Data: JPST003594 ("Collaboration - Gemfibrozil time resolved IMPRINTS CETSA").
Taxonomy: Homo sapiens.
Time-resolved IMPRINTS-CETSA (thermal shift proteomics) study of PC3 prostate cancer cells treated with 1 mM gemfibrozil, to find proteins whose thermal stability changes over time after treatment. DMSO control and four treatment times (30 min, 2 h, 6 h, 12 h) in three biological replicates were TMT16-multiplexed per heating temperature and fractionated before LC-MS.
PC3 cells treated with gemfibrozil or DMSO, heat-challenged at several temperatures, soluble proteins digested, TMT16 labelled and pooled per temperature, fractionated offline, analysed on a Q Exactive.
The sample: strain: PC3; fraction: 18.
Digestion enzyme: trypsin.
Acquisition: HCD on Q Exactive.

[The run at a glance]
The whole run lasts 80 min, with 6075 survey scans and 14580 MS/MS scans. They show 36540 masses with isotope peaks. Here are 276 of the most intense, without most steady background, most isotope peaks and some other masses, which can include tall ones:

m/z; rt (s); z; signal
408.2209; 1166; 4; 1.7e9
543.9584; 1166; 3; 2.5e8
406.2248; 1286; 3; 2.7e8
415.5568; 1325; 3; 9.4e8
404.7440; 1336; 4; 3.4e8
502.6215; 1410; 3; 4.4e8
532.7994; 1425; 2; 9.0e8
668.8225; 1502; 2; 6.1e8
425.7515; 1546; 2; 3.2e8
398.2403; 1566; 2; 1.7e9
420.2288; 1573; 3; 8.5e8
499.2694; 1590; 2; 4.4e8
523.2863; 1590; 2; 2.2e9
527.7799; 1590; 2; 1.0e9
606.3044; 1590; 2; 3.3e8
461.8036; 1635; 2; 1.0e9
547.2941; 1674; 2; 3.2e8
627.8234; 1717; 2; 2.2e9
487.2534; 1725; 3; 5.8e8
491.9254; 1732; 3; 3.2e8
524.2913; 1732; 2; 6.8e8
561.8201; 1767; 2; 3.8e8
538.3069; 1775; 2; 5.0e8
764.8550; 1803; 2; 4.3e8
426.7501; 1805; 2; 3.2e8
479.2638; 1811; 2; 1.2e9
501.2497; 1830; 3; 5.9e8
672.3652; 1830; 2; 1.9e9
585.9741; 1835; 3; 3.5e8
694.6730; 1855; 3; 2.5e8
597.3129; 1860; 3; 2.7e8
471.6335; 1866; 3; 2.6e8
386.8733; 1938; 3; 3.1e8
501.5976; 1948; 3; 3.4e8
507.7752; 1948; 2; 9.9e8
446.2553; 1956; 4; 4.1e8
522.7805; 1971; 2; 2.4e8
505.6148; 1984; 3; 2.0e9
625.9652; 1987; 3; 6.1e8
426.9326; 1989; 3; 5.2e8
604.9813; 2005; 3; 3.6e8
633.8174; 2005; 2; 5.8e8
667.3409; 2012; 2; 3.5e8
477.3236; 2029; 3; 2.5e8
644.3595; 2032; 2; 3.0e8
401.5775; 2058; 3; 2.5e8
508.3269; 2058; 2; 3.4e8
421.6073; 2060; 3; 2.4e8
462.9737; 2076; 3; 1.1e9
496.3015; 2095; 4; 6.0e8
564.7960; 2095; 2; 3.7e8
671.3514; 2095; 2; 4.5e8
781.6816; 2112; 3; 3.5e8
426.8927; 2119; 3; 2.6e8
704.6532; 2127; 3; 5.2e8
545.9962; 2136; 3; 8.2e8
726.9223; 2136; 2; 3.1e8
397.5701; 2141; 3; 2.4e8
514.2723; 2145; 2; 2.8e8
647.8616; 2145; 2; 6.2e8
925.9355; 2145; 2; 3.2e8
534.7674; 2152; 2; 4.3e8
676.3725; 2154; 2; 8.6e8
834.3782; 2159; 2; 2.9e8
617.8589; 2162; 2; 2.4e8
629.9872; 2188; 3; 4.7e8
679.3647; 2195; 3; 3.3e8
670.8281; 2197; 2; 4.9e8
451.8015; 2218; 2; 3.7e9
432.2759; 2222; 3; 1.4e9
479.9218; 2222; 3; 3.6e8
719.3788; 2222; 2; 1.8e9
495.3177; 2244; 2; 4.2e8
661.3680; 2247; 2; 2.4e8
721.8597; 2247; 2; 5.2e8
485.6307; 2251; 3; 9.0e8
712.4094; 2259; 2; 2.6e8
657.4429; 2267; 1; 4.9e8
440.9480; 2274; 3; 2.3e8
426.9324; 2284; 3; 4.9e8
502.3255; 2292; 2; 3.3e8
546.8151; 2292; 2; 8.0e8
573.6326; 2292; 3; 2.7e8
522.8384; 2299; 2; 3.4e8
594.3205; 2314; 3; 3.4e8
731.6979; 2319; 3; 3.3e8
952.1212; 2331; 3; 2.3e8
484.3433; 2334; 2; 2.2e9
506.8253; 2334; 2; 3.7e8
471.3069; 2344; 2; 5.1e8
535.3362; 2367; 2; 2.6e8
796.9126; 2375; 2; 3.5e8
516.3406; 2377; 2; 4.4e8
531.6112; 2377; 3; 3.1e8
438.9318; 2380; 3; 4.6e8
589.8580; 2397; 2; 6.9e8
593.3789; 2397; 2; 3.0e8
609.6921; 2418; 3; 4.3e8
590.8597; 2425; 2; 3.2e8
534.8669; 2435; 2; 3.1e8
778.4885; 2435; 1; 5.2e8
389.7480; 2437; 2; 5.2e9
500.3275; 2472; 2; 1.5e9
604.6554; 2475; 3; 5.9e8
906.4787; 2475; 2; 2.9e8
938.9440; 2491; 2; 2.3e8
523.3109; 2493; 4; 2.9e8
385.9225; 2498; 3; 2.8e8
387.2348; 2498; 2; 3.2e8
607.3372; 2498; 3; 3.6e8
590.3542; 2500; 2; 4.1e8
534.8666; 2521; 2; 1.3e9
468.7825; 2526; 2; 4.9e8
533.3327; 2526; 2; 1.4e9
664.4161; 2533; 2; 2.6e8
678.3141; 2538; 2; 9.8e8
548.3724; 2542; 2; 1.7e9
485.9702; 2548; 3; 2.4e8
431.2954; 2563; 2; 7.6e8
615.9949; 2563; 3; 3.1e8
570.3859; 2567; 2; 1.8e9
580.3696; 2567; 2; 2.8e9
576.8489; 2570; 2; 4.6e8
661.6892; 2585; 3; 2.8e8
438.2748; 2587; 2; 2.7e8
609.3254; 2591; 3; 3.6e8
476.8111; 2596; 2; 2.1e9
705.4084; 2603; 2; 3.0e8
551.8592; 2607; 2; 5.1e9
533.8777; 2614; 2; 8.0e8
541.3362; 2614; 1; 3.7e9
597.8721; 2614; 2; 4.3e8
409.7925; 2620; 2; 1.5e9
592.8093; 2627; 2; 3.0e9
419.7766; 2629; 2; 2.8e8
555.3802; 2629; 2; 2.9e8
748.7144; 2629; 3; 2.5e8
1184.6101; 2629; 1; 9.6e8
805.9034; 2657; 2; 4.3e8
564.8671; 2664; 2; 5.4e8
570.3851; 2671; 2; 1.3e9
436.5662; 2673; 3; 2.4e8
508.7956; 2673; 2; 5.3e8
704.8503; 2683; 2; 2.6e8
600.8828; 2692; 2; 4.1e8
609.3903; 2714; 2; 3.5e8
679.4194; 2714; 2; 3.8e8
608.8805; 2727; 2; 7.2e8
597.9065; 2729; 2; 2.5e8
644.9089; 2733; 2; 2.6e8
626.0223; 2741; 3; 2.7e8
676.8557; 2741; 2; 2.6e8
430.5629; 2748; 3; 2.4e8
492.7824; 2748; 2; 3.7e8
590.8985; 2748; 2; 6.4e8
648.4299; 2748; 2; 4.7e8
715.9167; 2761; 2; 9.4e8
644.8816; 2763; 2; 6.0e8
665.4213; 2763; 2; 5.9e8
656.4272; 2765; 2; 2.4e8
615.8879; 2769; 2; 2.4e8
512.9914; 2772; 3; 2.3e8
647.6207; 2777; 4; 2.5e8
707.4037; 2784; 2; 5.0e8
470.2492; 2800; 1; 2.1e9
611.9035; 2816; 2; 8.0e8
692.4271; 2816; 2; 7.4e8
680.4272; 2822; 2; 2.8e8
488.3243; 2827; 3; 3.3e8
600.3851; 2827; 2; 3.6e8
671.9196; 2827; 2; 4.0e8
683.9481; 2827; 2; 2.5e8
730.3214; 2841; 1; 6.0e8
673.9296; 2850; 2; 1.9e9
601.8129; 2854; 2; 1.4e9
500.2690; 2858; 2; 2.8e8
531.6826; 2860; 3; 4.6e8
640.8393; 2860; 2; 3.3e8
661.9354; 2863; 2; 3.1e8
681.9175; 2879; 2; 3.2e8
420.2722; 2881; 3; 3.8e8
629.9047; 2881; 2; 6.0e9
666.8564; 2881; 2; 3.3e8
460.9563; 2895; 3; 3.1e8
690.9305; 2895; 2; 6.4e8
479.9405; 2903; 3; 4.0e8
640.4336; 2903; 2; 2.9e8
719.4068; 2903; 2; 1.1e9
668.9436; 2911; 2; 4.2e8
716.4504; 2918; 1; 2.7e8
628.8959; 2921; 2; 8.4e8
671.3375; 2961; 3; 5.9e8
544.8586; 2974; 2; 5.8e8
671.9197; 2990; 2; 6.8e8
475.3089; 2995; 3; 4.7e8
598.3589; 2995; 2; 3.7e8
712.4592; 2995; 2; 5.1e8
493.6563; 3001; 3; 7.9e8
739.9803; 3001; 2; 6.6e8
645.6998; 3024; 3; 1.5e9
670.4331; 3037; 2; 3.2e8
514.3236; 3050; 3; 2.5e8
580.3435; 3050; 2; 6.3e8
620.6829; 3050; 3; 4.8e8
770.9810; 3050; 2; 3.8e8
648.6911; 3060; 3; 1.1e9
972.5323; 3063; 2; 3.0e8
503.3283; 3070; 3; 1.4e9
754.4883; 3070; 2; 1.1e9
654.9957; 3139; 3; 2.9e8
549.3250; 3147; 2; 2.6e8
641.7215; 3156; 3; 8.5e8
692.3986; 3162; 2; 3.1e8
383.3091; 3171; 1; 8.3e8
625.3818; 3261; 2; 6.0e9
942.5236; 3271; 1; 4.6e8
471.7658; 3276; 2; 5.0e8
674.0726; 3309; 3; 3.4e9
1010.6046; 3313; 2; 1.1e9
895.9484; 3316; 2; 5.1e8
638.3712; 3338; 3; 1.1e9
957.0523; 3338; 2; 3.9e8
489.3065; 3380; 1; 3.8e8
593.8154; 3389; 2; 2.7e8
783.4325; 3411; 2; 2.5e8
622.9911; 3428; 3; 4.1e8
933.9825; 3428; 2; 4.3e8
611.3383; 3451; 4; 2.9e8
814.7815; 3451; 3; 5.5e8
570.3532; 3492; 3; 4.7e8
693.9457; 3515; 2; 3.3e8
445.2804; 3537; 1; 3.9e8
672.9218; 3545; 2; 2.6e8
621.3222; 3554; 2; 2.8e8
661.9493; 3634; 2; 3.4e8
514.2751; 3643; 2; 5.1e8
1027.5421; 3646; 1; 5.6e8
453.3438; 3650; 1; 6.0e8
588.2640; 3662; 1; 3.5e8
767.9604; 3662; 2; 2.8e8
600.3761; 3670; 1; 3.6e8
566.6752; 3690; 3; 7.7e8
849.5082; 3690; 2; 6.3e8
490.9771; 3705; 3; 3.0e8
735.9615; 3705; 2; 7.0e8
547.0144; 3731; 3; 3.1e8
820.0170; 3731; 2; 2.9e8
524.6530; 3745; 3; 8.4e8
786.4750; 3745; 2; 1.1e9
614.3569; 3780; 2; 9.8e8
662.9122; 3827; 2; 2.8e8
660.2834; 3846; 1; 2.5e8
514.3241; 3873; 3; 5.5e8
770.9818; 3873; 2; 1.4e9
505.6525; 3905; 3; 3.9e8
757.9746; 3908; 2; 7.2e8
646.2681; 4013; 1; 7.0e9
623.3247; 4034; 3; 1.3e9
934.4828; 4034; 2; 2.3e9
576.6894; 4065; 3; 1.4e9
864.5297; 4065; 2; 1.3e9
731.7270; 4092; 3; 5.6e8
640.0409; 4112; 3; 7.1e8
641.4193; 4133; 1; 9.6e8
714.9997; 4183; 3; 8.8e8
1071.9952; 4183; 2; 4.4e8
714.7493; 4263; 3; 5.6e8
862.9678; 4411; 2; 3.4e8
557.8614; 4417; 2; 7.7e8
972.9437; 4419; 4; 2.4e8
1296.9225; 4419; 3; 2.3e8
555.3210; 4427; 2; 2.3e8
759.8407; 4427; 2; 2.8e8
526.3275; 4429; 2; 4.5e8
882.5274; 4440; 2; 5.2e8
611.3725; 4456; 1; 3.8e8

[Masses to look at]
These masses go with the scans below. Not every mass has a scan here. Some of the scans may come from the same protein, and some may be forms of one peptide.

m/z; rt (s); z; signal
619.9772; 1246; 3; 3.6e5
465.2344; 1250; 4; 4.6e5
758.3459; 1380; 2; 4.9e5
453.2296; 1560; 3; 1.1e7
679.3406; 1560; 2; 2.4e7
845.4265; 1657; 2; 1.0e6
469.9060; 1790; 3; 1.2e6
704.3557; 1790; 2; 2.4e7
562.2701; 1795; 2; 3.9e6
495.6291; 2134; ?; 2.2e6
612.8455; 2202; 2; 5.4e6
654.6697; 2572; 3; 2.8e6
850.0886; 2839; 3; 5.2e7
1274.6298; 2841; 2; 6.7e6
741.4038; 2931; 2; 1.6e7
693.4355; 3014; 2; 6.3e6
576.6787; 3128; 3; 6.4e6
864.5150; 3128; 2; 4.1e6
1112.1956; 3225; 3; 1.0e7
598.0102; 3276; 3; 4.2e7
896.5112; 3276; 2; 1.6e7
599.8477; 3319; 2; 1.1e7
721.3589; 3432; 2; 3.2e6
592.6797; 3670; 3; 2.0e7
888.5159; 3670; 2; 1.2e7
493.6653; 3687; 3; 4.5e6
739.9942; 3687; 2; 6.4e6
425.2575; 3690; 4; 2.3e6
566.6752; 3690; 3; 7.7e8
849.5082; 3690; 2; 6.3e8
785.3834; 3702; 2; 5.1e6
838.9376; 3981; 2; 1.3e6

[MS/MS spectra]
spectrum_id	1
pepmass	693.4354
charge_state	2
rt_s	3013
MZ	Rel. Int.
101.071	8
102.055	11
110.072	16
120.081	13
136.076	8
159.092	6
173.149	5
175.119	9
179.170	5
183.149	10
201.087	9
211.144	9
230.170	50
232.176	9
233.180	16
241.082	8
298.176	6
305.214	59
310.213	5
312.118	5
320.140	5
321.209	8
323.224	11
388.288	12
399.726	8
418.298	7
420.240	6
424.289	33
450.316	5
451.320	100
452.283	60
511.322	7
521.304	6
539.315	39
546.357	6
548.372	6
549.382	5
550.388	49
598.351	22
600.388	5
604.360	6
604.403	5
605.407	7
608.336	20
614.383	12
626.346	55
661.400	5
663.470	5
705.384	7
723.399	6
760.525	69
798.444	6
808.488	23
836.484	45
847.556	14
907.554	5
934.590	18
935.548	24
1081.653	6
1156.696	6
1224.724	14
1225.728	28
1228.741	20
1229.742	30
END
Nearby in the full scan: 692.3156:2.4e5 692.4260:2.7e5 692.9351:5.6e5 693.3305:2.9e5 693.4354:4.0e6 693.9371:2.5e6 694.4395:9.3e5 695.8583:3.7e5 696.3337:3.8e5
Likeliest peptide: (tmtpro)-FSSPIVK(tmtpro)
Assignment confidence: 99%
Source protein: Nuclear pore complex protein Nup153 (NUP153, P49790)
Fragment matches:
451.320,y1
760.525,y4
452.283,b1
305.214,cleaved tag
626.346,b3
550.388,y2
836.484,b5
539.315,b2
935.548,b6
808.488,a5
598.351,a3
608.336,b3-H2O
934.590,y6
847.556,y5
120.081,imm F
183.149,int. PI-CO
211.144,int. PI
511.322,a2
705.384,b4-H2O
521.304,b2-H2O
298.176,int. SPI
723.399,b4
907.554,a6
663.470,y3
310.213,int. PIV

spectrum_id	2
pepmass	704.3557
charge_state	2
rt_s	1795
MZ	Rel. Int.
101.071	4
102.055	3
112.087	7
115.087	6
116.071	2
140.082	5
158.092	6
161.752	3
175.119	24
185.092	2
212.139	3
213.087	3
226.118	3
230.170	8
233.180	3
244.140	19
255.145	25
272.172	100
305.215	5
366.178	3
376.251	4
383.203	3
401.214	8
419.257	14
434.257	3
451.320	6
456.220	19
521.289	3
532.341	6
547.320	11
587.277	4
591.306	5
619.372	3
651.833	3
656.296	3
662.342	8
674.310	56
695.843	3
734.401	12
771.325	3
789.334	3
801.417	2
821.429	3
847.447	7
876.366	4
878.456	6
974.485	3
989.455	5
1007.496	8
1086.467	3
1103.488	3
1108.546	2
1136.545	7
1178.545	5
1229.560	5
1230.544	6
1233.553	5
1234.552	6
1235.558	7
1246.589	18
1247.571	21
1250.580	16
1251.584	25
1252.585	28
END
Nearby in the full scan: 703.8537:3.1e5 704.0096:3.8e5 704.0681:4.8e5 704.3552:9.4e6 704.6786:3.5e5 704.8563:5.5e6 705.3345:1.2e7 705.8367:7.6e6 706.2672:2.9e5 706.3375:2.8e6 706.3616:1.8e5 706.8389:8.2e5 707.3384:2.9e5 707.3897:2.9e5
Likeliest peptide: (tmtpro)-NLSDSGEEPR
Assignment confidence: 99%
Source protein: Ran-binding protein 3 (RANBP3, Q9H6Z4)
Fragment matches:
272.172,y2
674.310,y6
255.145,y2-NH3
175.119,y1
419.257,b1
734.401,b4
401.214,y3
1007.496,b7
112.087,imm R-NH3
1136.545,b8
532.341,b2
158.092,y1-NH3
878.456,b6
305.215,cleaved tag
989.455,y9
587.277,y5
876.366,y8
619.372,b3
102.055,imm E
821.429,b5
383.203,y3-H2O
789.334,y7
771.325,y7-H2O
695.843,precursor-NH3²⁺
656.296,y6-H2O
1108.546,a8

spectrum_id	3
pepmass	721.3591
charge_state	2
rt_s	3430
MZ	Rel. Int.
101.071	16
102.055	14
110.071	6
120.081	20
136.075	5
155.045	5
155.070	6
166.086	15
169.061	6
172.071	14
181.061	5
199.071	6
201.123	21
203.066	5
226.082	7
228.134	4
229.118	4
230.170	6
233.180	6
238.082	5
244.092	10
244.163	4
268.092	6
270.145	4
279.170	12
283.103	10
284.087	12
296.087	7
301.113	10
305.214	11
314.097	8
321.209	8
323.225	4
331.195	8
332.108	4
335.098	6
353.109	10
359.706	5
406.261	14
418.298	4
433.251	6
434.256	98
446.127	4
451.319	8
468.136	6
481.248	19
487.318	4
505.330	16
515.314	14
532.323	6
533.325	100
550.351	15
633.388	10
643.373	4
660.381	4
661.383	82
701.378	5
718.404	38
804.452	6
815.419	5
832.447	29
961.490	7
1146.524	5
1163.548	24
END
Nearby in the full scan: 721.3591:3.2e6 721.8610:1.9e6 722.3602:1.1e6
Likeliest peptide: (tmtpro)-EVQGNESDLF
Assignment confidence: 99%
Source protein: Macrophage-capping protein (CAPG, P40121)
Fragment matches:
533.325,b2
434.256,b1
661.383,b3
718.404,b4
832.447,b5
1163.548,b8
201.123,int. DL-CO
120.081,imm F
101.071,imm Q
505.330,a2
166.086,y1
406.261,a1
102.055,imm E
172.071,int. GN
515.314,b2-H2O
279.170,y2
305.214,cleaved tag
633.388,a3
283.103,int. GNE-H2O
244.092,int. NE
301.113,int. GNE
314.097,int. ESD-H2O
226.082,int. NE-H2O
961.490,b6
804.452,a5
815.419,b5-NH3
1146.524,b8-NH3
203.066,int. SD
701.378,b4-NH3
643.373,b3-H2O
332.108,int. ESD
229.118,int. DL
228.134,int. VQ

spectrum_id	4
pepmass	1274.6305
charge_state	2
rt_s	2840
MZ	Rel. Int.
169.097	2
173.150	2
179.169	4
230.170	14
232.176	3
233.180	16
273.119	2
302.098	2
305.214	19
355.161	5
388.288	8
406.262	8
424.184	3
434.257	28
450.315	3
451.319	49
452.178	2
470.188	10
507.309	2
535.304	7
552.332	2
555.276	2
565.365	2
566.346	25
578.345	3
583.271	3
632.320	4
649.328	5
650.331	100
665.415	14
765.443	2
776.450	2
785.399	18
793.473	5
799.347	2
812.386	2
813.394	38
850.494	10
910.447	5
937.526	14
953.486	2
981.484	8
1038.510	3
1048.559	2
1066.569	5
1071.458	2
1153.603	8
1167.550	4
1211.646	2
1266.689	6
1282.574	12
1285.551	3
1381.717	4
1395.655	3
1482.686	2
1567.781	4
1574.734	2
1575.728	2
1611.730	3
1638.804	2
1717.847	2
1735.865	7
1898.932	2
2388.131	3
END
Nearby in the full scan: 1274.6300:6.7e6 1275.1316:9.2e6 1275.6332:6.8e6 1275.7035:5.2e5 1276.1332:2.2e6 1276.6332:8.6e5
Likeliest peptide: (tmtpro)-ETDYPAGEDLSESGQVDK(tmtpro)
Assignment confidence: 99%
Source protein: C-Jun-amino-terminal kinase-interacting protein 4 (SPAG9, O60271)
Fragment matches:
650.331,b3
451.319,y1
813.394,b4
434.257,b1
566.346,y2
305.214,cleaved tag
785.399,a4
665.415,y3
937.526,y6
1282.574,b9
850.494,y5
470.188,int. PAGED
981.484,b6
1153.603,y8
406.262,a1
1735.865,y14
535.304,b2
1266.689,y9
355.161,int. PAGE
1066.569,y7
910.447,b5
793.473,y4
632.320,b3-H2O
1381.717,y10
1567.781,y12
1167.550,b8
1395.655,b10
1038.510,b7
583.271,int. PAGEDL
1611.730,b12
1898.932,y15
953.486,a6
1482.686,b11
302.098,int. GED
1048.559,y7-H2O
507.309,a2
273.119,int. SGQ
169.097,int. PA
776.450,y4-NH3
1717.847,y14-H2O
1638.804,y13

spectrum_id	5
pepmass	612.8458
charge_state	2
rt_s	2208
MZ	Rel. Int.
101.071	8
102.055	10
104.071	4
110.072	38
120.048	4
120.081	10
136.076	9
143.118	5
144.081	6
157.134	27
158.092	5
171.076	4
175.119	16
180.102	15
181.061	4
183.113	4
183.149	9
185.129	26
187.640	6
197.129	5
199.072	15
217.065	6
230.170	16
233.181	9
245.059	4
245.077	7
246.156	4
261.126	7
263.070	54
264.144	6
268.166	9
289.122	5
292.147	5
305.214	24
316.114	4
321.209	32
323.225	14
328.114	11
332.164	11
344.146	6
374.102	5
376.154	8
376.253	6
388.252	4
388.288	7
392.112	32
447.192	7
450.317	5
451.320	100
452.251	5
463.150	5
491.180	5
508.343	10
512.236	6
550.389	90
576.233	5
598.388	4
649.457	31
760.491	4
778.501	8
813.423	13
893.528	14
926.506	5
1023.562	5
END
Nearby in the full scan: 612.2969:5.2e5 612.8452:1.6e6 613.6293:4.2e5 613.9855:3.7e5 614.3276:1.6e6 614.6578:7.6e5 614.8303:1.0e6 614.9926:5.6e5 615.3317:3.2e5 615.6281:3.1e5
Likeliest peptide: ALM(ox)DEVVK(tmtpro)
Assignment confidence: 99%
Source protein: Phosphoglycerate kinase 1 (PGK1, P00558)
Fragment matches:
451.320,y1
550.389,y2
392.112,int. M(ox)DE
649.457,y3
157.134,a2
185.129,b2
305.214,cleaved tag
893.528,y5
332.164,b3
102.055,imm E
268.166,b3-CH4SO
778.501,y4
376.154,int. LM(ox)D
447.192,b4
512.236,b5-CH4SO
344.146,int. DEV
491.180,int. M(ox)DEV
576.233,b5
374.102,int. M(ox)DE-H2O
760.491,y4-H2O

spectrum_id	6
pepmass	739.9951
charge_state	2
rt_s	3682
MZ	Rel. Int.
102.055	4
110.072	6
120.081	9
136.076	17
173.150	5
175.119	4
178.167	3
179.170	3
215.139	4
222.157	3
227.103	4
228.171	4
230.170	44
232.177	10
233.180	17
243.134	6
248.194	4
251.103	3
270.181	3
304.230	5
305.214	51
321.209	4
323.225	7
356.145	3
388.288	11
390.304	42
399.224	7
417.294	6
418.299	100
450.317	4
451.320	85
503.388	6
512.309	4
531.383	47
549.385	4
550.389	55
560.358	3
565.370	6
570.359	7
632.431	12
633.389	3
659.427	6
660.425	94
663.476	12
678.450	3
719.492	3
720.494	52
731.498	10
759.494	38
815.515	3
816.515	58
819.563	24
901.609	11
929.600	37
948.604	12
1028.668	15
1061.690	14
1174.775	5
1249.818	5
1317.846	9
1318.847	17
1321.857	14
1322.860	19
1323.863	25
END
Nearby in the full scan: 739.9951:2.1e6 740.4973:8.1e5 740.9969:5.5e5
Likeliest peptide: (tmtpro)-LLEVGIVK(tmtpro)
Assignment confidence: 99%
Source protein: Eukaryotic translation initiation factor 1b (EIF1B, O60739)
Fragment matches:
418.299,b1
660.425,b3
451.320,y1
816.515,b5
550.389,y2
720.494,y4
305.214,cleaved tag
531.383,b2
390.304,a1
759.494,b4
929.600,b6
819.563,y5
1028.668,b7
1061.690,y7
632.431,a3
948.604,y6
663.476,y3
901.609,a6
731.498,a4
399.224,int. LEVG
243.134,int. LE
503.388,a2
215.139,int. LE-CO
102.055,imm E
270.181,int. VGI

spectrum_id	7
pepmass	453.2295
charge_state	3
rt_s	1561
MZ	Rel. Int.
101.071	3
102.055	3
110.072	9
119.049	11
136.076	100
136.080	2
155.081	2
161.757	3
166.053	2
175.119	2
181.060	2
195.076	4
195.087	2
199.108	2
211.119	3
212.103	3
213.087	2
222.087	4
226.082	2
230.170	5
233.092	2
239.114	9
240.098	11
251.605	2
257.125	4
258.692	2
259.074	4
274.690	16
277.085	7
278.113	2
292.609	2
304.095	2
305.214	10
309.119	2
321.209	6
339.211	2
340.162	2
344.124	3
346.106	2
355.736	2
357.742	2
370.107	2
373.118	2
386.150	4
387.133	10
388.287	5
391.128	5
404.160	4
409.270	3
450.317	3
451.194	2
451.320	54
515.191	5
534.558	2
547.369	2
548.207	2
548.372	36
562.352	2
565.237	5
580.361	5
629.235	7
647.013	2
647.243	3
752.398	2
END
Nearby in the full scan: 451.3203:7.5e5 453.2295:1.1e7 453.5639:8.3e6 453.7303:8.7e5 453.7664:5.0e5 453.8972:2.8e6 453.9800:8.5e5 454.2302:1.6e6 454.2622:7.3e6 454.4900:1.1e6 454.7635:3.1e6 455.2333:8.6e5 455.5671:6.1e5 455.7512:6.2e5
Likeliest peptide: QQM(ox)ENYPK(tmtpro)
Assignment confidence: 99%
Source protein: CD63 antigen (CD63, P08962)
Fragment matches:
136.076,imm Y
451.320,y1
548.372,y2
274.690,y2²⁺
240.098,b2-NH3
387.133,b3-NH3
305.214,cleaved tag
239.114,b2-H2O
629.235,b5-H2O
277.085,int. M(ox)E
391.128,int. M(ox)EN
515.191,b4-H2O
404.160,b3
386.150,b3-H2O
257.125,b2
259.074,int. M(ox)E-H2O
102.055,imm E
647.243,b5
101.071,a1
373.118,int. M(ox)EN-H2O
278.113,int. NY
340.162,b3-CH4SO

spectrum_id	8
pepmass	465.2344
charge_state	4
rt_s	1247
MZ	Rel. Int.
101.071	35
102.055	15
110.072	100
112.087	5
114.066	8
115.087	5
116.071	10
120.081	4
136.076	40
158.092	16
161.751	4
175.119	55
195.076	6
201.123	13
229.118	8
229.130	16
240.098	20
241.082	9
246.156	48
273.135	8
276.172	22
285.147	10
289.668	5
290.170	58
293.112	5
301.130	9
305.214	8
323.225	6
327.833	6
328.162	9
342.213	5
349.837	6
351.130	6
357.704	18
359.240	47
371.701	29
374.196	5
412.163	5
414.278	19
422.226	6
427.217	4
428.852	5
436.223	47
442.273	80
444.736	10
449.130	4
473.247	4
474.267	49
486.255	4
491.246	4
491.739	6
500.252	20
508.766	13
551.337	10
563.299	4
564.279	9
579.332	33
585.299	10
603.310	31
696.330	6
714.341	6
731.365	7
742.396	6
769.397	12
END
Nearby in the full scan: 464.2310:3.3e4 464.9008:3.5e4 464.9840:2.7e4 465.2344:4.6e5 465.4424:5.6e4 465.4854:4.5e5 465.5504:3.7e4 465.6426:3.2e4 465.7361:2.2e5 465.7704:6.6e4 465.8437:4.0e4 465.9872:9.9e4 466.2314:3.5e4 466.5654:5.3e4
Likeliest peptide: (tmtpro)-HHYEQQQEDLAR
Assignment confidence: 99%
Source protein: Chromodomain-helicase-DNA-binding protein 5 (CHD5, Q8TDI0) (or a close relative)
Fragment matches:
110.072,imm H
442.273,b1
290.170,b2²⁺
175.119,y1
474.267,y4
246.156,y2
359.240,y3
436.223,b4²⁺
136.076,imm Y
101.071,imm Q
579.332,b2
603.310,y5
371.701,b3²⁺
500.252,b5²⁺
414.278,a1
229.130,y2-NH3
158.092,y1-NH3
102.055,imm E
201.123,int. DL-CO
551.337,a2
585.299,y5-H2O
564.279,b6²⁺
301.130,int. HY
305.214,cleaved tag
229.118,int. DL
273.135,int. HY-CO
731.365,y6
714.341,y6-NH3
491.739,b5-NH3²⁺
742.396,b3
293.112,int. YE
342.213,y3-NH3
112.087,imm R-NH3
491.246,b5-H2O²⁺
427.217,b4-H2O²⁺

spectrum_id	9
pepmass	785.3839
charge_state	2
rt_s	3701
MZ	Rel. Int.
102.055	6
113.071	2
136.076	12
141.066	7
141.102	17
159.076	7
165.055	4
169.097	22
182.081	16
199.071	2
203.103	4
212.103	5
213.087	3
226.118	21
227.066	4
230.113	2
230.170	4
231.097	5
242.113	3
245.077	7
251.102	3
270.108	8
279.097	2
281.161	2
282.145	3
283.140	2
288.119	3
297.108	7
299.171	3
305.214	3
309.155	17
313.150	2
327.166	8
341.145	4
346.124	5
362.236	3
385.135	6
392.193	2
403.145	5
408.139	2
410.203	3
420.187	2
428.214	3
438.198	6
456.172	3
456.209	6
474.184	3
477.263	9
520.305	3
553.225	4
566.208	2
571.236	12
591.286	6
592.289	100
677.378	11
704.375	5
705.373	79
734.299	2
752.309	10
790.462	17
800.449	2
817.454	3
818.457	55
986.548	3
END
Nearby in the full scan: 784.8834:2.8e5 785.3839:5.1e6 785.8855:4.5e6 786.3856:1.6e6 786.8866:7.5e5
Likeliest peptide: (tmtpro)-GDDLLPAGTEDY
Assignment confidence: 99%
Source protein: Eukaryotic translation initiation factor 1b (EIF1B, O60739) (or a close relative)
Fragment matches:
592.289,b3
705.373,b4
818.457,b5
169.097,int. PA
226.118,int. PAG
790.462,a5
141.102,int. PA-CO
182.081,y1
571.236,int. PAGTED
136.076,imm Y
677.378,a4
752.309,y7
477.263,b2
327.166,int. PAGT
270.108,int. GTE-H2O
297.108,y2
159.076,int. GT
141.066,int. GT-H2O
245.077,int. ED
102.055,imm E
456.209,int. PAGTE
403.145,int. GTED
231.097,int. TE
212.103,int. AGT-H2O
346.124,int. TED
227.066,int. ED-H2O
203.103,int. TE-CO
362.236,b1
213.087,int. TE-H2O
288.119,int. GTE
305.214,cleaved tag
986.548,b7
566.208,y5-H2O
734.299,y7-H2O
230.113,int. AGT
800.449,b5-H2O
279.097,y2-H2O
408.139,y3-H2O

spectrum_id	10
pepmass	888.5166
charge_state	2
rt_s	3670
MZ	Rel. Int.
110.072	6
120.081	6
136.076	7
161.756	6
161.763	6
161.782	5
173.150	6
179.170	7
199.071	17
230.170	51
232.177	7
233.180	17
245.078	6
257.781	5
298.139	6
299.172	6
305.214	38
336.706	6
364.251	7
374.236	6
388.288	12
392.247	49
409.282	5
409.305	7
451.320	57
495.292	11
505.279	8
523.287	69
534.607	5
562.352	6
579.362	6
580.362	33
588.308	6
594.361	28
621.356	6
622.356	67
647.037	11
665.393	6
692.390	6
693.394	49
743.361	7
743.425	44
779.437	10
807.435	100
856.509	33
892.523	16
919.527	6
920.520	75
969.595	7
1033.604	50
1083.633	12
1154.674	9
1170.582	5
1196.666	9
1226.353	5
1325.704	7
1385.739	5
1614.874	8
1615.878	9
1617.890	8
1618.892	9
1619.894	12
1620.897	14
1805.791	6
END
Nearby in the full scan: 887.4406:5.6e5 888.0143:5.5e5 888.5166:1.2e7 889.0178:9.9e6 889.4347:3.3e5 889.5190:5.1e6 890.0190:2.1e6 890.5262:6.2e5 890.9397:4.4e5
Likeliest peptide: (tmtpro)-SMVANLLYEK(tmtpro)
Assignment confidence: 99%
Source protein: Proteasome subunit beta type-3 (PSMB3, P49720)
Fragment matches:
807.435,b5
920.520,b6
523.287,b2
622.356,b3
451.320,y1
1033.604,b7
693.394,b4
392.247,b1
743.425,y3
305.214,cleaved tag
580.362,y2
856.509,y4
594.361,a3
892.523,a6
1083.633,y6
495.292,a2
779.437,a5
1154.674,y7
1196.666,b8
505.279,b2-H2O
969.595,y5
136.076,imm Y
1325.704,b9
364.251,a1
299.172,int. ANL
665.393,a4
562.352,y2-H2O

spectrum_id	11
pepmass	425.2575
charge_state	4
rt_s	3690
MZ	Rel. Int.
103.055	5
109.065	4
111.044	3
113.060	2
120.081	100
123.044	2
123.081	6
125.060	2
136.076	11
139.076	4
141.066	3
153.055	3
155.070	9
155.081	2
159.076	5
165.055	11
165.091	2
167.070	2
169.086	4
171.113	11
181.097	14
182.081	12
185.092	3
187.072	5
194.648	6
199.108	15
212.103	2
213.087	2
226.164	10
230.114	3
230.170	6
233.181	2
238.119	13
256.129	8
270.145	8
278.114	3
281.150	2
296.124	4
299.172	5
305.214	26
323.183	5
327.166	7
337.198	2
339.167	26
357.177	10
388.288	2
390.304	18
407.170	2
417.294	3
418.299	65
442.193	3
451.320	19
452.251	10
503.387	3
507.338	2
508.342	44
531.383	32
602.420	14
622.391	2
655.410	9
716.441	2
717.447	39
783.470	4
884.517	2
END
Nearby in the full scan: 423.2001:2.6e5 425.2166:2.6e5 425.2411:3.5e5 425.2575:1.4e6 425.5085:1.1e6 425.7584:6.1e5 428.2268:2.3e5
Likeliest peptide: (tmtpro)-LLADPTGAFGK(tmtpro)
Assignment confidence: 99%
Source protein: Peroxiredoxin-5, mitochondrial (PRDX5, P30044)
Fragment matches:
120.081,imm F
418.299,b1
508.342,y2
717.447,b4
531.383,b2
305.214,cleaved tag
451.320,y1
390.304,a1
199.108,int. PT
181.097,int. PT-H2O
602.420,b3
238.119,int. PTG-H2O
171.113,int. PT-CO
226.164,y1²⁺
655.410,y3
256.129,int. PTG
327.166,int. PTGA
159.076,int. TG
187.072,int. AD
783.470,y5
185.092,int. DP-CO
503.387,a2
230.114,int. TGA
141.066,int. TG-H2O
884.517,y6
212.103,int. TGA-H2O
213.087,int. DP

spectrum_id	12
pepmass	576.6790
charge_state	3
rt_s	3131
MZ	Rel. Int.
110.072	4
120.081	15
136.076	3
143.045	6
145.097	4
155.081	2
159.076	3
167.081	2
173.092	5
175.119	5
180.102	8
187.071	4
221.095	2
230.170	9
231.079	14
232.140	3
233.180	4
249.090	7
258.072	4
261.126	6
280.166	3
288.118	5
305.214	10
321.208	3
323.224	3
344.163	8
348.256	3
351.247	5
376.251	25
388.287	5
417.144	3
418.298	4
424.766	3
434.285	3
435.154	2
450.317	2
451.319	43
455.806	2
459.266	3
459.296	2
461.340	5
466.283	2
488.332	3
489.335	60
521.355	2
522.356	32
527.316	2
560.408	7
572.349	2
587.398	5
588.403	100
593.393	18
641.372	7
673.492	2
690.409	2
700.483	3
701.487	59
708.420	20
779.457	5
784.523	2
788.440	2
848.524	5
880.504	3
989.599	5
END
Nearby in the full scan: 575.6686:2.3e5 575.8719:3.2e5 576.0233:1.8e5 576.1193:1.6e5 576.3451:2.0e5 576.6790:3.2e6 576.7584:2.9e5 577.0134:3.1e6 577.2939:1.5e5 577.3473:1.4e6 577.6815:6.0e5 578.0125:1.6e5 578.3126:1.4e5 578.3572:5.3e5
Likeliest peptide: (tmtpro)-ALVLM(ox)TADAAK(tmtpro)
Assignment confidence: 99%
Source protein: Acetyl-CoA acetyltransferase, mitochondrial (ACAT1, P24752)
Fragment matches:
588.403,b3
489.335,b2
701.487,b4
451.319,y1
522.356,y2
376.251,b1
708.420,y4
593.393,y3
231.079,int. M(ox)T-H2O
305.214,cleaved tag
560.408,a3
249.090,int. M(ox)T
261.126,int. LM(ox)
288.118,int. TAD
173.092,int. TA
848.524,b5
779.457,y5
461.340,a2
145.097,int. TA-CO
187.071,int. AD
880.504,y6
348.256,a1
159.076,int. AD-CO
784.523,b5-CH4SO
155.081,int. TA-H2O
673.492,a4
435.154,int. M(ox)TAD
221.095,int. M(ox)T-CO
690.409,y4-H2O

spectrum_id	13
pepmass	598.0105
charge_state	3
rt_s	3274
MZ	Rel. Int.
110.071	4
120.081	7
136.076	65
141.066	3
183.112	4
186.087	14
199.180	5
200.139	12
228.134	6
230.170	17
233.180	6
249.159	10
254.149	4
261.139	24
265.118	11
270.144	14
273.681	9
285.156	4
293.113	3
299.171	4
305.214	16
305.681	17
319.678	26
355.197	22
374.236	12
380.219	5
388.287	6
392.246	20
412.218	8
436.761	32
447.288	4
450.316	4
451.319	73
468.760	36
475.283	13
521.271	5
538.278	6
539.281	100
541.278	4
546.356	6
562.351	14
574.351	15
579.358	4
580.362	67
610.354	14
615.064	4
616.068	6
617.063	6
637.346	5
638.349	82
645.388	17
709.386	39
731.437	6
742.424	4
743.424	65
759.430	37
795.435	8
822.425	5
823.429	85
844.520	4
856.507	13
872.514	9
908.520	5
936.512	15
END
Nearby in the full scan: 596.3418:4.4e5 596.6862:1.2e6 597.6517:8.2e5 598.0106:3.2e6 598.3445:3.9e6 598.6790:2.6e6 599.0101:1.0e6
Compared with scan 10, this peptide measures about 15.99 Da heavier. Shared peaks include that scan's b1, y1, y2, y3 and y4. Shifted by that mass: that scan's b2 to 539.281, b3 to 638.349, b4 to 709.386, b5 to 823.429, b6 to 936.512.
Likeliest peptide: (tmtpro)-SM(ox)VANLLYEK(tmtpro)
Assignment confidence: 99%
Source protein: Proteasome subunit beta type-3 (PSMB3, P49720)
Fragment matches:
539.281,b2
823.429,b5
638.349,b3
451.319,y1
580.362,y2
743.424,y3
136.076,imm Y
709.386,b4
759.430,b5-CH4SO
392.246,b1
645.388,b4-CH4SO
305.214,cleaved tag
936.512,b6
574.351,b3-CH4SO
186.087,int. AN
610.354,a3
562.351,y2-H2O
856.507,y4
475.283,b2-CH4SO
200.139,int. NL-CO
265.118,int. YE-CO
872.514,b6-CH4SO
795.435,a5
228.134,int. NL
521.271,b2-H2O
908.520,a6
285.156,int. VAN
299.171,int. ANL
293.113,int. YE

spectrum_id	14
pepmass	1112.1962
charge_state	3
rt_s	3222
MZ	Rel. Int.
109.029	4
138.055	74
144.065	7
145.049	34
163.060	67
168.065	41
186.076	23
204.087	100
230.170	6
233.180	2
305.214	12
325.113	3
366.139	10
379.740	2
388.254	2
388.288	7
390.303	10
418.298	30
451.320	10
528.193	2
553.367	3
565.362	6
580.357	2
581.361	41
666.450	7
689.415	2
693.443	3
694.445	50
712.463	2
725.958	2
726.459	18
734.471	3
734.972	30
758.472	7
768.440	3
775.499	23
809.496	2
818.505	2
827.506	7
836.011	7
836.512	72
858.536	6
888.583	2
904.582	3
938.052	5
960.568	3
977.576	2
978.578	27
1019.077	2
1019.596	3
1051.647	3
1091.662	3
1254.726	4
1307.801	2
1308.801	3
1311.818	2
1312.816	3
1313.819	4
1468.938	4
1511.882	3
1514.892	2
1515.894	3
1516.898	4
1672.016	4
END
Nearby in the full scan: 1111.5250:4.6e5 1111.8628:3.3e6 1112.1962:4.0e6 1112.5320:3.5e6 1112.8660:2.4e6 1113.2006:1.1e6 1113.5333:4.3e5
Likeliest peptide: (tmtpro)-IYIPLN(HexNAc2Hex9)K(tmtpro) at M+1
Assignment confidence: 90%
Source protein: Nicastrin (NCSTN, Q92542)
Fragment matches:
204.087,HexNAc oxonium
138.055,HexNAc fragment oxonium
836.512,Y1²⁺
694.445,b3
581.361,b2
168.065,HexNAc-2H2O oxonium
418.298,b1
734.972,Y0²⁺
775.499,y4
186.076,HexNAc-H2O oxonium
305.214,cleaved tag
366.139,HexHexNAc oxonium
451.320,y1
390.303,a1
666.450,a3
758.472,y4-NH3
144.065,HexNAc fragment oxonium
565.362,y2
938.052,Y2²⁺
1672.016,Y1
1468.938,Y0
1051.647,y6
904.582,b5
553.367,a2
888.583,y5
379.740,y4-NH3²⁺
1019.077,Y3²⁺
528.193,Hex2HexNAc oxonium
388.254,y4²⁺

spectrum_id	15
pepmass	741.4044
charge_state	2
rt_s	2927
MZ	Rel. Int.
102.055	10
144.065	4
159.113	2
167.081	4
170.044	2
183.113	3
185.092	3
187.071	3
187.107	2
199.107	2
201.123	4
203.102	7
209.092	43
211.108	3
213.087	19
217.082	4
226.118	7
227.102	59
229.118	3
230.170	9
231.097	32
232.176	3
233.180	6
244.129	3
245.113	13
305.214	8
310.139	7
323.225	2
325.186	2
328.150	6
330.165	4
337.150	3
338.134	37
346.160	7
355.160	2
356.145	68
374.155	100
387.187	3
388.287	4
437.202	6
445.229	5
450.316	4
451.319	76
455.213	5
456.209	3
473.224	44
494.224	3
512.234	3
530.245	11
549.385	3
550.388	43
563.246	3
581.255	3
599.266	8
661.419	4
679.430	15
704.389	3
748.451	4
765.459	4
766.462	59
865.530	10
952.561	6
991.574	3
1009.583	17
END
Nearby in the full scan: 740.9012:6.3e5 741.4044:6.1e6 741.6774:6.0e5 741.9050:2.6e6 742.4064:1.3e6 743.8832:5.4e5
Likeliest peptide: (ac)-TTEVGSVSEVK(tmtpro)
Assignment confidence: 99%
Source protein: Band 4.1-like protein 2 (EPB41L2, O43491)
Fragment matches:
374.155,b3
451.319,y1
356.145,b3-H2O
227.102,b2-H2O
766.462,y4
473.224,b4
550.388,y2
231.097,int. TE
213.087,int. TE-H2O
1009.583,y7
679.430,y3
245.113,b2
530.245,b5
102.055,imm E
865.530,y5
305.214,cleaved tag
599.266,b6-H2O
203.102,int. TE-CO
346.160,a3
226.118,int. VGS-H2O
952.561,y6
445.229,a4
455.213,b4-H2O
748.451,y4-H2O
201.123,int. EV-CO
330.165,int. TEV
144.065,b1
217.082,int. SE
661.419,y3-H2O
244.129,int. VGS
991.574,y7-H2O
512.234,b5-H2O
387.187,int. TEVG
229.118,int. EV
211.108,int. EV-H2O
187.107,int. SV
159.113,int. SV-CO

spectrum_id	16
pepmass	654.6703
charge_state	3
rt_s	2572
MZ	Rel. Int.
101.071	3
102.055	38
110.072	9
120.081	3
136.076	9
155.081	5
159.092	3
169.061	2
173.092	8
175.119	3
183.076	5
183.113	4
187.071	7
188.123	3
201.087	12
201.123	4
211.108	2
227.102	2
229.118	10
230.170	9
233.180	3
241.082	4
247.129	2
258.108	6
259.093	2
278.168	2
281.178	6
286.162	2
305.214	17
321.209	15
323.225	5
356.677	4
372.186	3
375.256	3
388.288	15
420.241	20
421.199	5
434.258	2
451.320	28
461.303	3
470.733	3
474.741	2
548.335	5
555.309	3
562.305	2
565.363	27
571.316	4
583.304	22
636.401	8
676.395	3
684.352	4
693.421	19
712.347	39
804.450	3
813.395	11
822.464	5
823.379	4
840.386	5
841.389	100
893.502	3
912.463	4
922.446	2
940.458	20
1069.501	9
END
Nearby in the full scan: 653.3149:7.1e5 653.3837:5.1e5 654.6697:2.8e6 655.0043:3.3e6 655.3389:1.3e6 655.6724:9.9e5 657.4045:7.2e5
Likeliest peptide: (tmtpro)-DYEEVEAEGANK(tmtpro)
Assignment confidence: 99%
Source protein: Phosphoglucomutase-1 (PGM1, P36871)
Fragment matches:
841.389,b4
712.347,b3
102.055,imm E
451.320,y1
565.363,y2
583.304,b2
940.458,b5
420.241,b1
693.421,y4
305.214,cleaved tag
201.087,int. EA
813.395,a4
229.118,int. EV
136.076,imm Y
1069.501,b6
636.401,y3
173.092,int. EA-CO
187.071,int. EG
258.108,int. AEG
183.076,int. EA-H2O
822.464,y5
548.335,y2-NH3
684.352,a3
241.082,int. EE-H2O
201.123,int. EV-CO
823.379,b4-H2O
912.463,a5
676.395,y4-NH3
555.309,a2
893.502,y6
804.450,y5-H2O
211.108,int. EV-H2O
169.061,int. EG-H2O
259.093,int. EE
922.446,b5-H2O

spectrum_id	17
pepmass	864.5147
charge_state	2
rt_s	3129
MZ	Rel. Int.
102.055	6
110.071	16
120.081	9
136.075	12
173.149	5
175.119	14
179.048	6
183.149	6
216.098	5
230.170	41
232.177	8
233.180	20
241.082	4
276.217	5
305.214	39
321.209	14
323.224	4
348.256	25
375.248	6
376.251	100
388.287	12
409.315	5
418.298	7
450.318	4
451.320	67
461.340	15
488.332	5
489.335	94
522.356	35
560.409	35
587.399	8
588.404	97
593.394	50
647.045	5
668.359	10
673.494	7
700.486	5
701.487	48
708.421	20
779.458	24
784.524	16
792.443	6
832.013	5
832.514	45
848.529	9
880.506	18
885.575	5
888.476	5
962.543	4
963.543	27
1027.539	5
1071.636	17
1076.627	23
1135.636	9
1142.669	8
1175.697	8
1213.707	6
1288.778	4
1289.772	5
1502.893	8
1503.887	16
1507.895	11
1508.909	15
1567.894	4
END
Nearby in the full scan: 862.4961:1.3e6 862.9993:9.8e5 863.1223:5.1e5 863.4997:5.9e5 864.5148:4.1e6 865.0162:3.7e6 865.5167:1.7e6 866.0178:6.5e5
The same neutral mass as scan 12, at another charge and at about the same time. The peaks in common include that scan's b4, b5, y1, y2, y3, y4, y5 and y6.
Likeliest peptide: (tmtpro)-ALVLM(ox)TADAAK(tmtpro)
Assignment confidence: 99%
Source protein: Acetyl-CoA acetyltransferase, mitochondrial (ACAT1, P24752)
Fragment matches:
376.251,b1
588.404,b3
489.335,b2
451.320,y1
593.394,y3
701.487,b4
832.514,precursor-CH4SO²⁺
305.214,cleaved tag
560.409,a3
522.356,y2
963.543,y7-CH4SO
348.256,a1
779.458,y5
1076.627,y8-CH4SO
708.421,y4
880.506,y6
1071.636,b8-CH4SO
784.524,b5-CH4SO
461.340,a2
1135.636,b8
848.529,b5
1142.669,b9-CH4SO
1175.697,y9-CH4SO
673.494,a4
1213.707,b10-CH4SO
1027.539,y7
885.575,b6-CH4SO
1289.772,y10-CH4SO iso1
1288.778,y10-CH4SO

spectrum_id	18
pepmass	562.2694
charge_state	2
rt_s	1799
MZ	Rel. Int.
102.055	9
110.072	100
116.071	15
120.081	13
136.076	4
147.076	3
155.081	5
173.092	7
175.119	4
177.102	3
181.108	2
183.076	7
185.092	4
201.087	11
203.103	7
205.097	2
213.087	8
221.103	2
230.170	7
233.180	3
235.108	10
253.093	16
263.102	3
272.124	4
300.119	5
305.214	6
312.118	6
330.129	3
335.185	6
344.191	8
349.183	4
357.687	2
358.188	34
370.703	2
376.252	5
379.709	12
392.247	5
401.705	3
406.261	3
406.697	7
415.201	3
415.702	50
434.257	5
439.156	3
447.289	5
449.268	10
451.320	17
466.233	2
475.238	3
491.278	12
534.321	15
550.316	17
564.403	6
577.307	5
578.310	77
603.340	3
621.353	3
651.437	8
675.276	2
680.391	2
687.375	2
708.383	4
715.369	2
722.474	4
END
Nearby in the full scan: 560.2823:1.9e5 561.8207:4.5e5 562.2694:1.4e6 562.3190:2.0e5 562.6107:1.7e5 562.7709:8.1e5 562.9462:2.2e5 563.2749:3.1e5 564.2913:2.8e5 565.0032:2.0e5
Likeliest peptide: (tmtpro)-SGEHDFGA
Assignment confidence: 95%
Source protein: Phosphoglucomutase-1 (PGM1, P36871)
Fragment matches:
110.072,imm H
578.310,b3
415.702,b5²⁺
358.188,b4²⁺
550.316,a3
253.093,int. HD
120.081,imm F
235.108,int. DF-CO
449.268,b2
102.055,imm E
406.697,b5-H2O²⁺
305.214,cleaved tag
392.247,b1
349.183,b4-H2O²⁺
439.156,int. GEHD
263.102,int. DF
147.076,y2
177.102,int. FG-CO
675.276,y6
687.375,a4
715.369,b4
205.097,int. FG

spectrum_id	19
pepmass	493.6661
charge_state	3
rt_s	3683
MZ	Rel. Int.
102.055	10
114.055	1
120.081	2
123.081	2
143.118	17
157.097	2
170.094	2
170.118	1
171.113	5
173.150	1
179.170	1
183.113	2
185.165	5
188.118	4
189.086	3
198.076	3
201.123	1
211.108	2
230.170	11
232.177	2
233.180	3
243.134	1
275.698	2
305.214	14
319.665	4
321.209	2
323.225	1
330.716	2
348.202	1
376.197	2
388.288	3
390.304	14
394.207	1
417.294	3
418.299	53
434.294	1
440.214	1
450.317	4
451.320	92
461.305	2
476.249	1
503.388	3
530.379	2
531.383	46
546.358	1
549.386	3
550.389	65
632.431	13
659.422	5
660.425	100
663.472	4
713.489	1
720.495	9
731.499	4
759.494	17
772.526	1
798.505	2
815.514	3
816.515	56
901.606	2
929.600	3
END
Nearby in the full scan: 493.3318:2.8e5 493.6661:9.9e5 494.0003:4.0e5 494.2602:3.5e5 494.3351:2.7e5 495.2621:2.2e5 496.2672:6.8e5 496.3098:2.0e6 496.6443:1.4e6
The same neutral mass as scan 6, at another charge and at about the same time. Recurring here: that scan's b3, b4, b5, b6, y1, y2, y3 and y4.
Likeliest peptide: (tmtpro)-LLEVGIVK(tmtpro)
Assignment confidence: 99%
Source protein: Eukaryotic translation initiation factor 1b (EIF1B, O60739)
Fragment matches:
660.425,b3
451.320,y1
550.389,y2
816.515,b5
418.299,b1
531.383,b2
143.118,int. GI-CO
759.494,b4
305.214,cleaved tag
390.304,a1
632.431,a3
102.055,imm E
720.495,y4
171.113,int. GI
731.499,a4
663.472,y3
503.388,a2
929.600,b6
157.097,int. VG
275.698,y2²⁺
901.606,a6
798.505,b5-H2O
243.134,int. LE
434.294,y1-NH3

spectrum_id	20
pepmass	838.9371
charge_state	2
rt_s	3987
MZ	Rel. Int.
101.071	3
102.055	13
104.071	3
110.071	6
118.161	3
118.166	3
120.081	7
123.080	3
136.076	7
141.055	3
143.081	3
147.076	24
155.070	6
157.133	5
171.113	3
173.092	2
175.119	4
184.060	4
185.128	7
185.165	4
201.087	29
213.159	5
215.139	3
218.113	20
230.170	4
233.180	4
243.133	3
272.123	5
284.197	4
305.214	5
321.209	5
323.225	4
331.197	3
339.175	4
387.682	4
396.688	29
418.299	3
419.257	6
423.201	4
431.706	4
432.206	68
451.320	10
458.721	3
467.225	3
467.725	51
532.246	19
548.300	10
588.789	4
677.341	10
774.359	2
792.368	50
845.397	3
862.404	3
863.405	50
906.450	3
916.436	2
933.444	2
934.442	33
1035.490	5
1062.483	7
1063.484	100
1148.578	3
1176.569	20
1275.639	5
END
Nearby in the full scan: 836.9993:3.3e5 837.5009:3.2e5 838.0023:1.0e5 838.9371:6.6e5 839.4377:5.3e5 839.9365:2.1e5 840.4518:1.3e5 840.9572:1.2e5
Likeliest peptide: (tmtpro)-NEEDAAELVALAQ
Assignment confidence: 99%
Source protein: Ubiquitin-like modifier-activating enzyme 1 (UBA1, P22314)
Fragment matches:
1063.484,b7
863.405,b5
792.368,b4
934.442,b6
201.087,y2-NH3
147.076,y1
218.113,y2
1176.569,b8
102.055,imm E
677.341,b3
548.300,b2
185.128,int. AL
419.257,b1
272.123,int. AAE
157.133,int. AL-CO
305.214,cleaved tag
213.159,int. LV
1035.490,a7
1275.639,b9
185.165,int. LV-CO
284.197,int. LVA
243.133,int. EL
143.081,int. AA
215.139,int. EL-CO
101.071,imm Q
1148.578,a8
906.450,a6
171.113,int. VA
331.197,y3
845.397,b5-H2O
916.436,b6-H2O
774.359,b4-H2O

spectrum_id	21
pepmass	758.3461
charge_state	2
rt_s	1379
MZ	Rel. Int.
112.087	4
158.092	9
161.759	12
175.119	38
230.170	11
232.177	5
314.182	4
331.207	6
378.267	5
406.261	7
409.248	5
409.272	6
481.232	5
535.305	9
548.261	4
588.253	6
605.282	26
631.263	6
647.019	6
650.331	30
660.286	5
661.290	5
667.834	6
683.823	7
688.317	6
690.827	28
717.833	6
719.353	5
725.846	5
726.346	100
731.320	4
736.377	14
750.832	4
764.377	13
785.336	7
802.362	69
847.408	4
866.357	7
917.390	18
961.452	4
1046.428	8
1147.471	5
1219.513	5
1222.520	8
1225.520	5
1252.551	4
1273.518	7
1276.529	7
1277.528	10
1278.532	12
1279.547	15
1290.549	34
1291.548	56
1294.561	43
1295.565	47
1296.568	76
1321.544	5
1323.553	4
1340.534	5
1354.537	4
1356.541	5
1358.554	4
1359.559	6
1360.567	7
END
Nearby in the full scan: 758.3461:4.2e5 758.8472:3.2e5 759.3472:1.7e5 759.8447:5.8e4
Likeliest peptide: (tmtpro)-TEDNM(ox)GGC(cam)GVR
Assignment confidence: 99%
Source protein: Intracellular hyaluronan-binding protein 4 (HABP4, Q5JVS0)
Fragment matches:
726.346,precursor-CH4SO²⁺
802.362,y8-CH4SO
175.119,y1
650.331,b3
605.282,y6
917.390,y9-CH4SO
736.377,a4
764.377,b4
158.092,y1-NH3
535.305,b2
1046.428,y10-CH4SO
406.261,b1
866.357,y8
688.317,y7-CH4SO
331.207,y3
588.253,y6-NH3
378.267,a1
548.261,y5
314.182,y3-NH3
1323.553,b10-H2O
847.408,b5-CH4SO
112.087,imm R-NH3
961.452,b7-CH4SO

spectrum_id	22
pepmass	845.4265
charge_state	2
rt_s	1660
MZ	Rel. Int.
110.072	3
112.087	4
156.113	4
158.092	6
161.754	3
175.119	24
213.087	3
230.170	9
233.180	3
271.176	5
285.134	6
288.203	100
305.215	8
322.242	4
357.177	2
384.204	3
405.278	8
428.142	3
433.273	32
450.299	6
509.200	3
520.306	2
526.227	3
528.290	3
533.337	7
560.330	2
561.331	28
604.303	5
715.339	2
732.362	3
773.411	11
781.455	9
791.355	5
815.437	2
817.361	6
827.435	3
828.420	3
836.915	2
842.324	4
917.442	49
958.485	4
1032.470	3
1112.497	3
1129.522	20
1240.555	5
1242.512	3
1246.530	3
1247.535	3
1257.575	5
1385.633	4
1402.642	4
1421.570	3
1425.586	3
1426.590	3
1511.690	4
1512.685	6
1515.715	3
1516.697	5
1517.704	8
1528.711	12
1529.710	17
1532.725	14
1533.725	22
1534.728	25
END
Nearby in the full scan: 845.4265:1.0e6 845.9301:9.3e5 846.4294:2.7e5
Likeliest peptide: (tmtpro)-QQPDANQGSGDLR
Assignment confidence: 99%
Source protein: S-adenosylmethionine decarboxylase proenzyme (AMD1, P17707)
Fragment matches:
288.203,y2
917.442,y9
433.273,b1
561.331,b2
175.119,y1
1129.522,y11
773.411,b4
405.278,a1
305.215,cleaved tag
533.337,a2
158.092,y1-NH3
604.303,y6
1257.575,y12
1240.555,y12-NH3
271.176,y2-NH3
1402.642,b11
958.485,b6
1385.633,b11-NH3
112.087,imm R-NH3
1032.470,y10
732.362,y7
213.087,int. PD
1112.497,y11-NH3
526.227,int. PDANQ
836.915,precursor-NH3²⁺
715.339,y7-NH3

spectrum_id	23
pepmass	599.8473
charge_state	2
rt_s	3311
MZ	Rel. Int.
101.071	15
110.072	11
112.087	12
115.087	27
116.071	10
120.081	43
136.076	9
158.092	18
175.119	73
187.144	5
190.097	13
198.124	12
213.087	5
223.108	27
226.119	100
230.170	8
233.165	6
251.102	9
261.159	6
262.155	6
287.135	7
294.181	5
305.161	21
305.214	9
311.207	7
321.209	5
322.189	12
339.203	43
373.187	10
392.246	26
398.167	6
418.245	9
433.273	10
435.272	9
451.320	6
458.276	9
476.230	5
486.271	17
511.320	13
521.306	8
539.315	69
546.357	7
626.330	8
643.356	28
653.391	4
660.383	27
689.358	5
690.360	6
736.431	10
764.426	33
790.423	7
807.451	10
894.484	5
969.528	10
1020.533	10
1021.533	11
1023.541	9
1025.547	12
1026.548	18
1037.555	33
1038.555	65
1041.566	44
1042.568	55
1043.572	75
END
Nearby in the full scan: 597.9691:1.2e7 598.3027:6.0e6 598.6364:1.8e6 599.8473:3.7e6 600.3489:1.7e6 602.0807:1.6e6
Likeliest peptide: (tmtpro)-SFPQIFR
Assignment confidence: 99%
Source protein: Tryptophan--tRNA ligase, cytoplasmic (WARS1, P23381)
Fragment matches:
175.119,y1
539.315,b2
120.081,imm F
339.203,int. PQI
764.426,b4
643.356,y5-NH3
660.383,y5
392.246,b1
305.161,y2-NH3
158.092,y1-NH3
486.271,int. FPQI
101.071,imm Q
511.320,a2
322.189,y2
112.087,imm R-NH3
373.187,int. FPQ
807.451,y6
736.431,a4
418.245,y3-NH3
435.272,y3
305.214,cleaved tag
521.306,b2-H2O
790.423,y6-NH3

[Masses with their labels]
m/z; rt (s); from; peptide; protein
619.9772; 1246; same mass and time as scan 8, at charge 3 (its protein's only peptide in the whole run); (tmtpro)-HHYEQQQEDLAR; CHD5 (or a close relative) (rests on one peptide)
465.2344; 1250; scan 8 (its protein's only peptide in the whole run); (tmtpro)-HHYEQQQEDLAR; CHD5 (or a close relative) (rests on one peptide)
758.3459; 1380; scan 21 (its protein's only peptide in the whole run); (tmtpro)-TEDNM(ox)GGC(cam)GVR; HABP4 (rests on one peptide)
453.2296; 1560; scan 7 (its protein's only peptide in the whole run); QQM(ox)ENYPK(tmtpro); CD63 (rests on one peptide)
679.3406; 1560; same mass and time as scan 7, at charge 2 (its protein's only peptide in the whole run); QQM(ox)ENYPK(tmtpro); CD63 (rests on one peptide)
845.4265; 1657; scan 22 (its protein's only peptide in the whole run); (tmtpro)-QQPDANQGSGDLR; AMD1 (rests on one peptide)
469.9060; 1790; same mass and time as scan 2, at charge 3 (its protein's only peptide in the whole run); (tmtpro)-NLSDSGEEPR; RANBP3 (rests on one peptide)
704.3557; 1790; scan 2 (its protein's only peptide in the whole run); (tmtpro)-NLSDSGEEPR; RANBP3 (rests on one peptide)
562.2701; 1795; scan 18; (tmtpro)-SGEHDFGA; PGM1
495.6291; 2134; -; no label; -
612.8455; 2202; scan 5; ALM(ox)DEVVK(tmtpro); PGK1
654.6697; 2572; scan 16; (tmtpro)-DYEEVEAEGANK(tmtpro); PGM1
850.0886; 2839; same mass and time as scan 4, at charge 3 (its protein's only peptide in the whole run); (tmtpro)-ETDYPAGEDLSESGQVDK(tmtpro); SPAG9 (rests on one peptide)
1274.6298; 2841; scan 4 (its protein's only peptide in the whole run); (tmtpro)-ETDYPAGEDLSESGQVDK(tmtpro); SPAG9 (rests on one peptide)
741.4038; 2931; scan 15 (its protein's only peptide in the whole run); (ac)-TTEVGSVSEVK(tmtpro); EPB41L2 (rests on one peptide)
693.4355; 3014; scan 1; (tmtpro)-FSSPIVK(tmtpro); NUP153
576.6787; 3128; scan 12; (tmtpro)-ALVLM(ox)TADAAK(tmtpro); ACAT1
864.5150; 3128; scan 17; (tmtpro)-ALVLM(ox)TADAAK(tmtpro); ACAT1
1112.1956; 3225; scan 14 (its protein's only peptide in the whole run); (tmtpro)-IYIPLN(HexNAc2Hex9)K(tmtpro) at M+1; NCSTN (rests on one peptide)
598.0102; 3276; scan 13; (tmtpro)-SM(ox)VANLLYEK(tmtpro); PSMB3
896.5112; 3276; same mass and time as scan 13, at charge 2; (tmtpro)-SM(ox)VANLLYEK(tmtpro); PSMB3
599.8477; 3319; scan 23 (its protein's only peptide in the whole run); (tmtpro)-SFPQIFR; WARS1 (rests on one peptide)
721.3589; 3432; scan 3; (tmtpro)-EVQGNESDLF; CAPG
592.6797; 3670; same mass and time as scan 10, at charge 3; (tmtpro)-SMVANLLYEK(tmtpro); PSMB3
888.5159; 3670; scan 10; (tmtpro)-SMVANLLYEK(tmtpro); PSMB3
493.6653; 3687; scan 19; (tmtpro)-LLEVGIVK(tmtpro); EIF1B
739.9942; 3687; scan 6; (tmtpro)-LLEVGIVK(tmtpro); EIF1B
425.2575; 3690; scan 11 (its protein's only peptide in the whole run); (tmtpro)-LLADPTGAFGK(tmtpro); PRDX5 (rests on one peptide)
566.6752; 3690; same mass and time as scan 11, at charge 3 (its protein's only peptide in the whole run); (tmtpro)-LLADPTGAFGK(tmtpro); PRDX5 (rests on one peptide)
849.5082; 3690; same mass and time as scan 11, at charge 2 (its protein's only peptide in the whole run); (tmtpro)-LLADPTGAFGK(tmtpro); PRDX5 (rests on one peptide)
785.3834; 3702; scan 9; (tmtpro)-GDDLLPAGTEDY; EIF1B (or a close relative)
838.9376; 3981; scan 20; (tmtpro)-NEEDAAELVALAQ; UBA1

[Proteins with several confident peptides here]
- Scans 6, 9 and 19: 2 peptides of Eukaryotic translation initiation factor 1b (EIF1B, O60739). These scans cover residues 19-30 and 97-104 of its 113 residues. 1 of the peptides could also come from a close relative.
- Scans 16 and 18: 2 peptides of Phosphoglucomutase-1 (PGM1, P36871). These scans cover residues 278-285 and 429-440 of its 562 residues.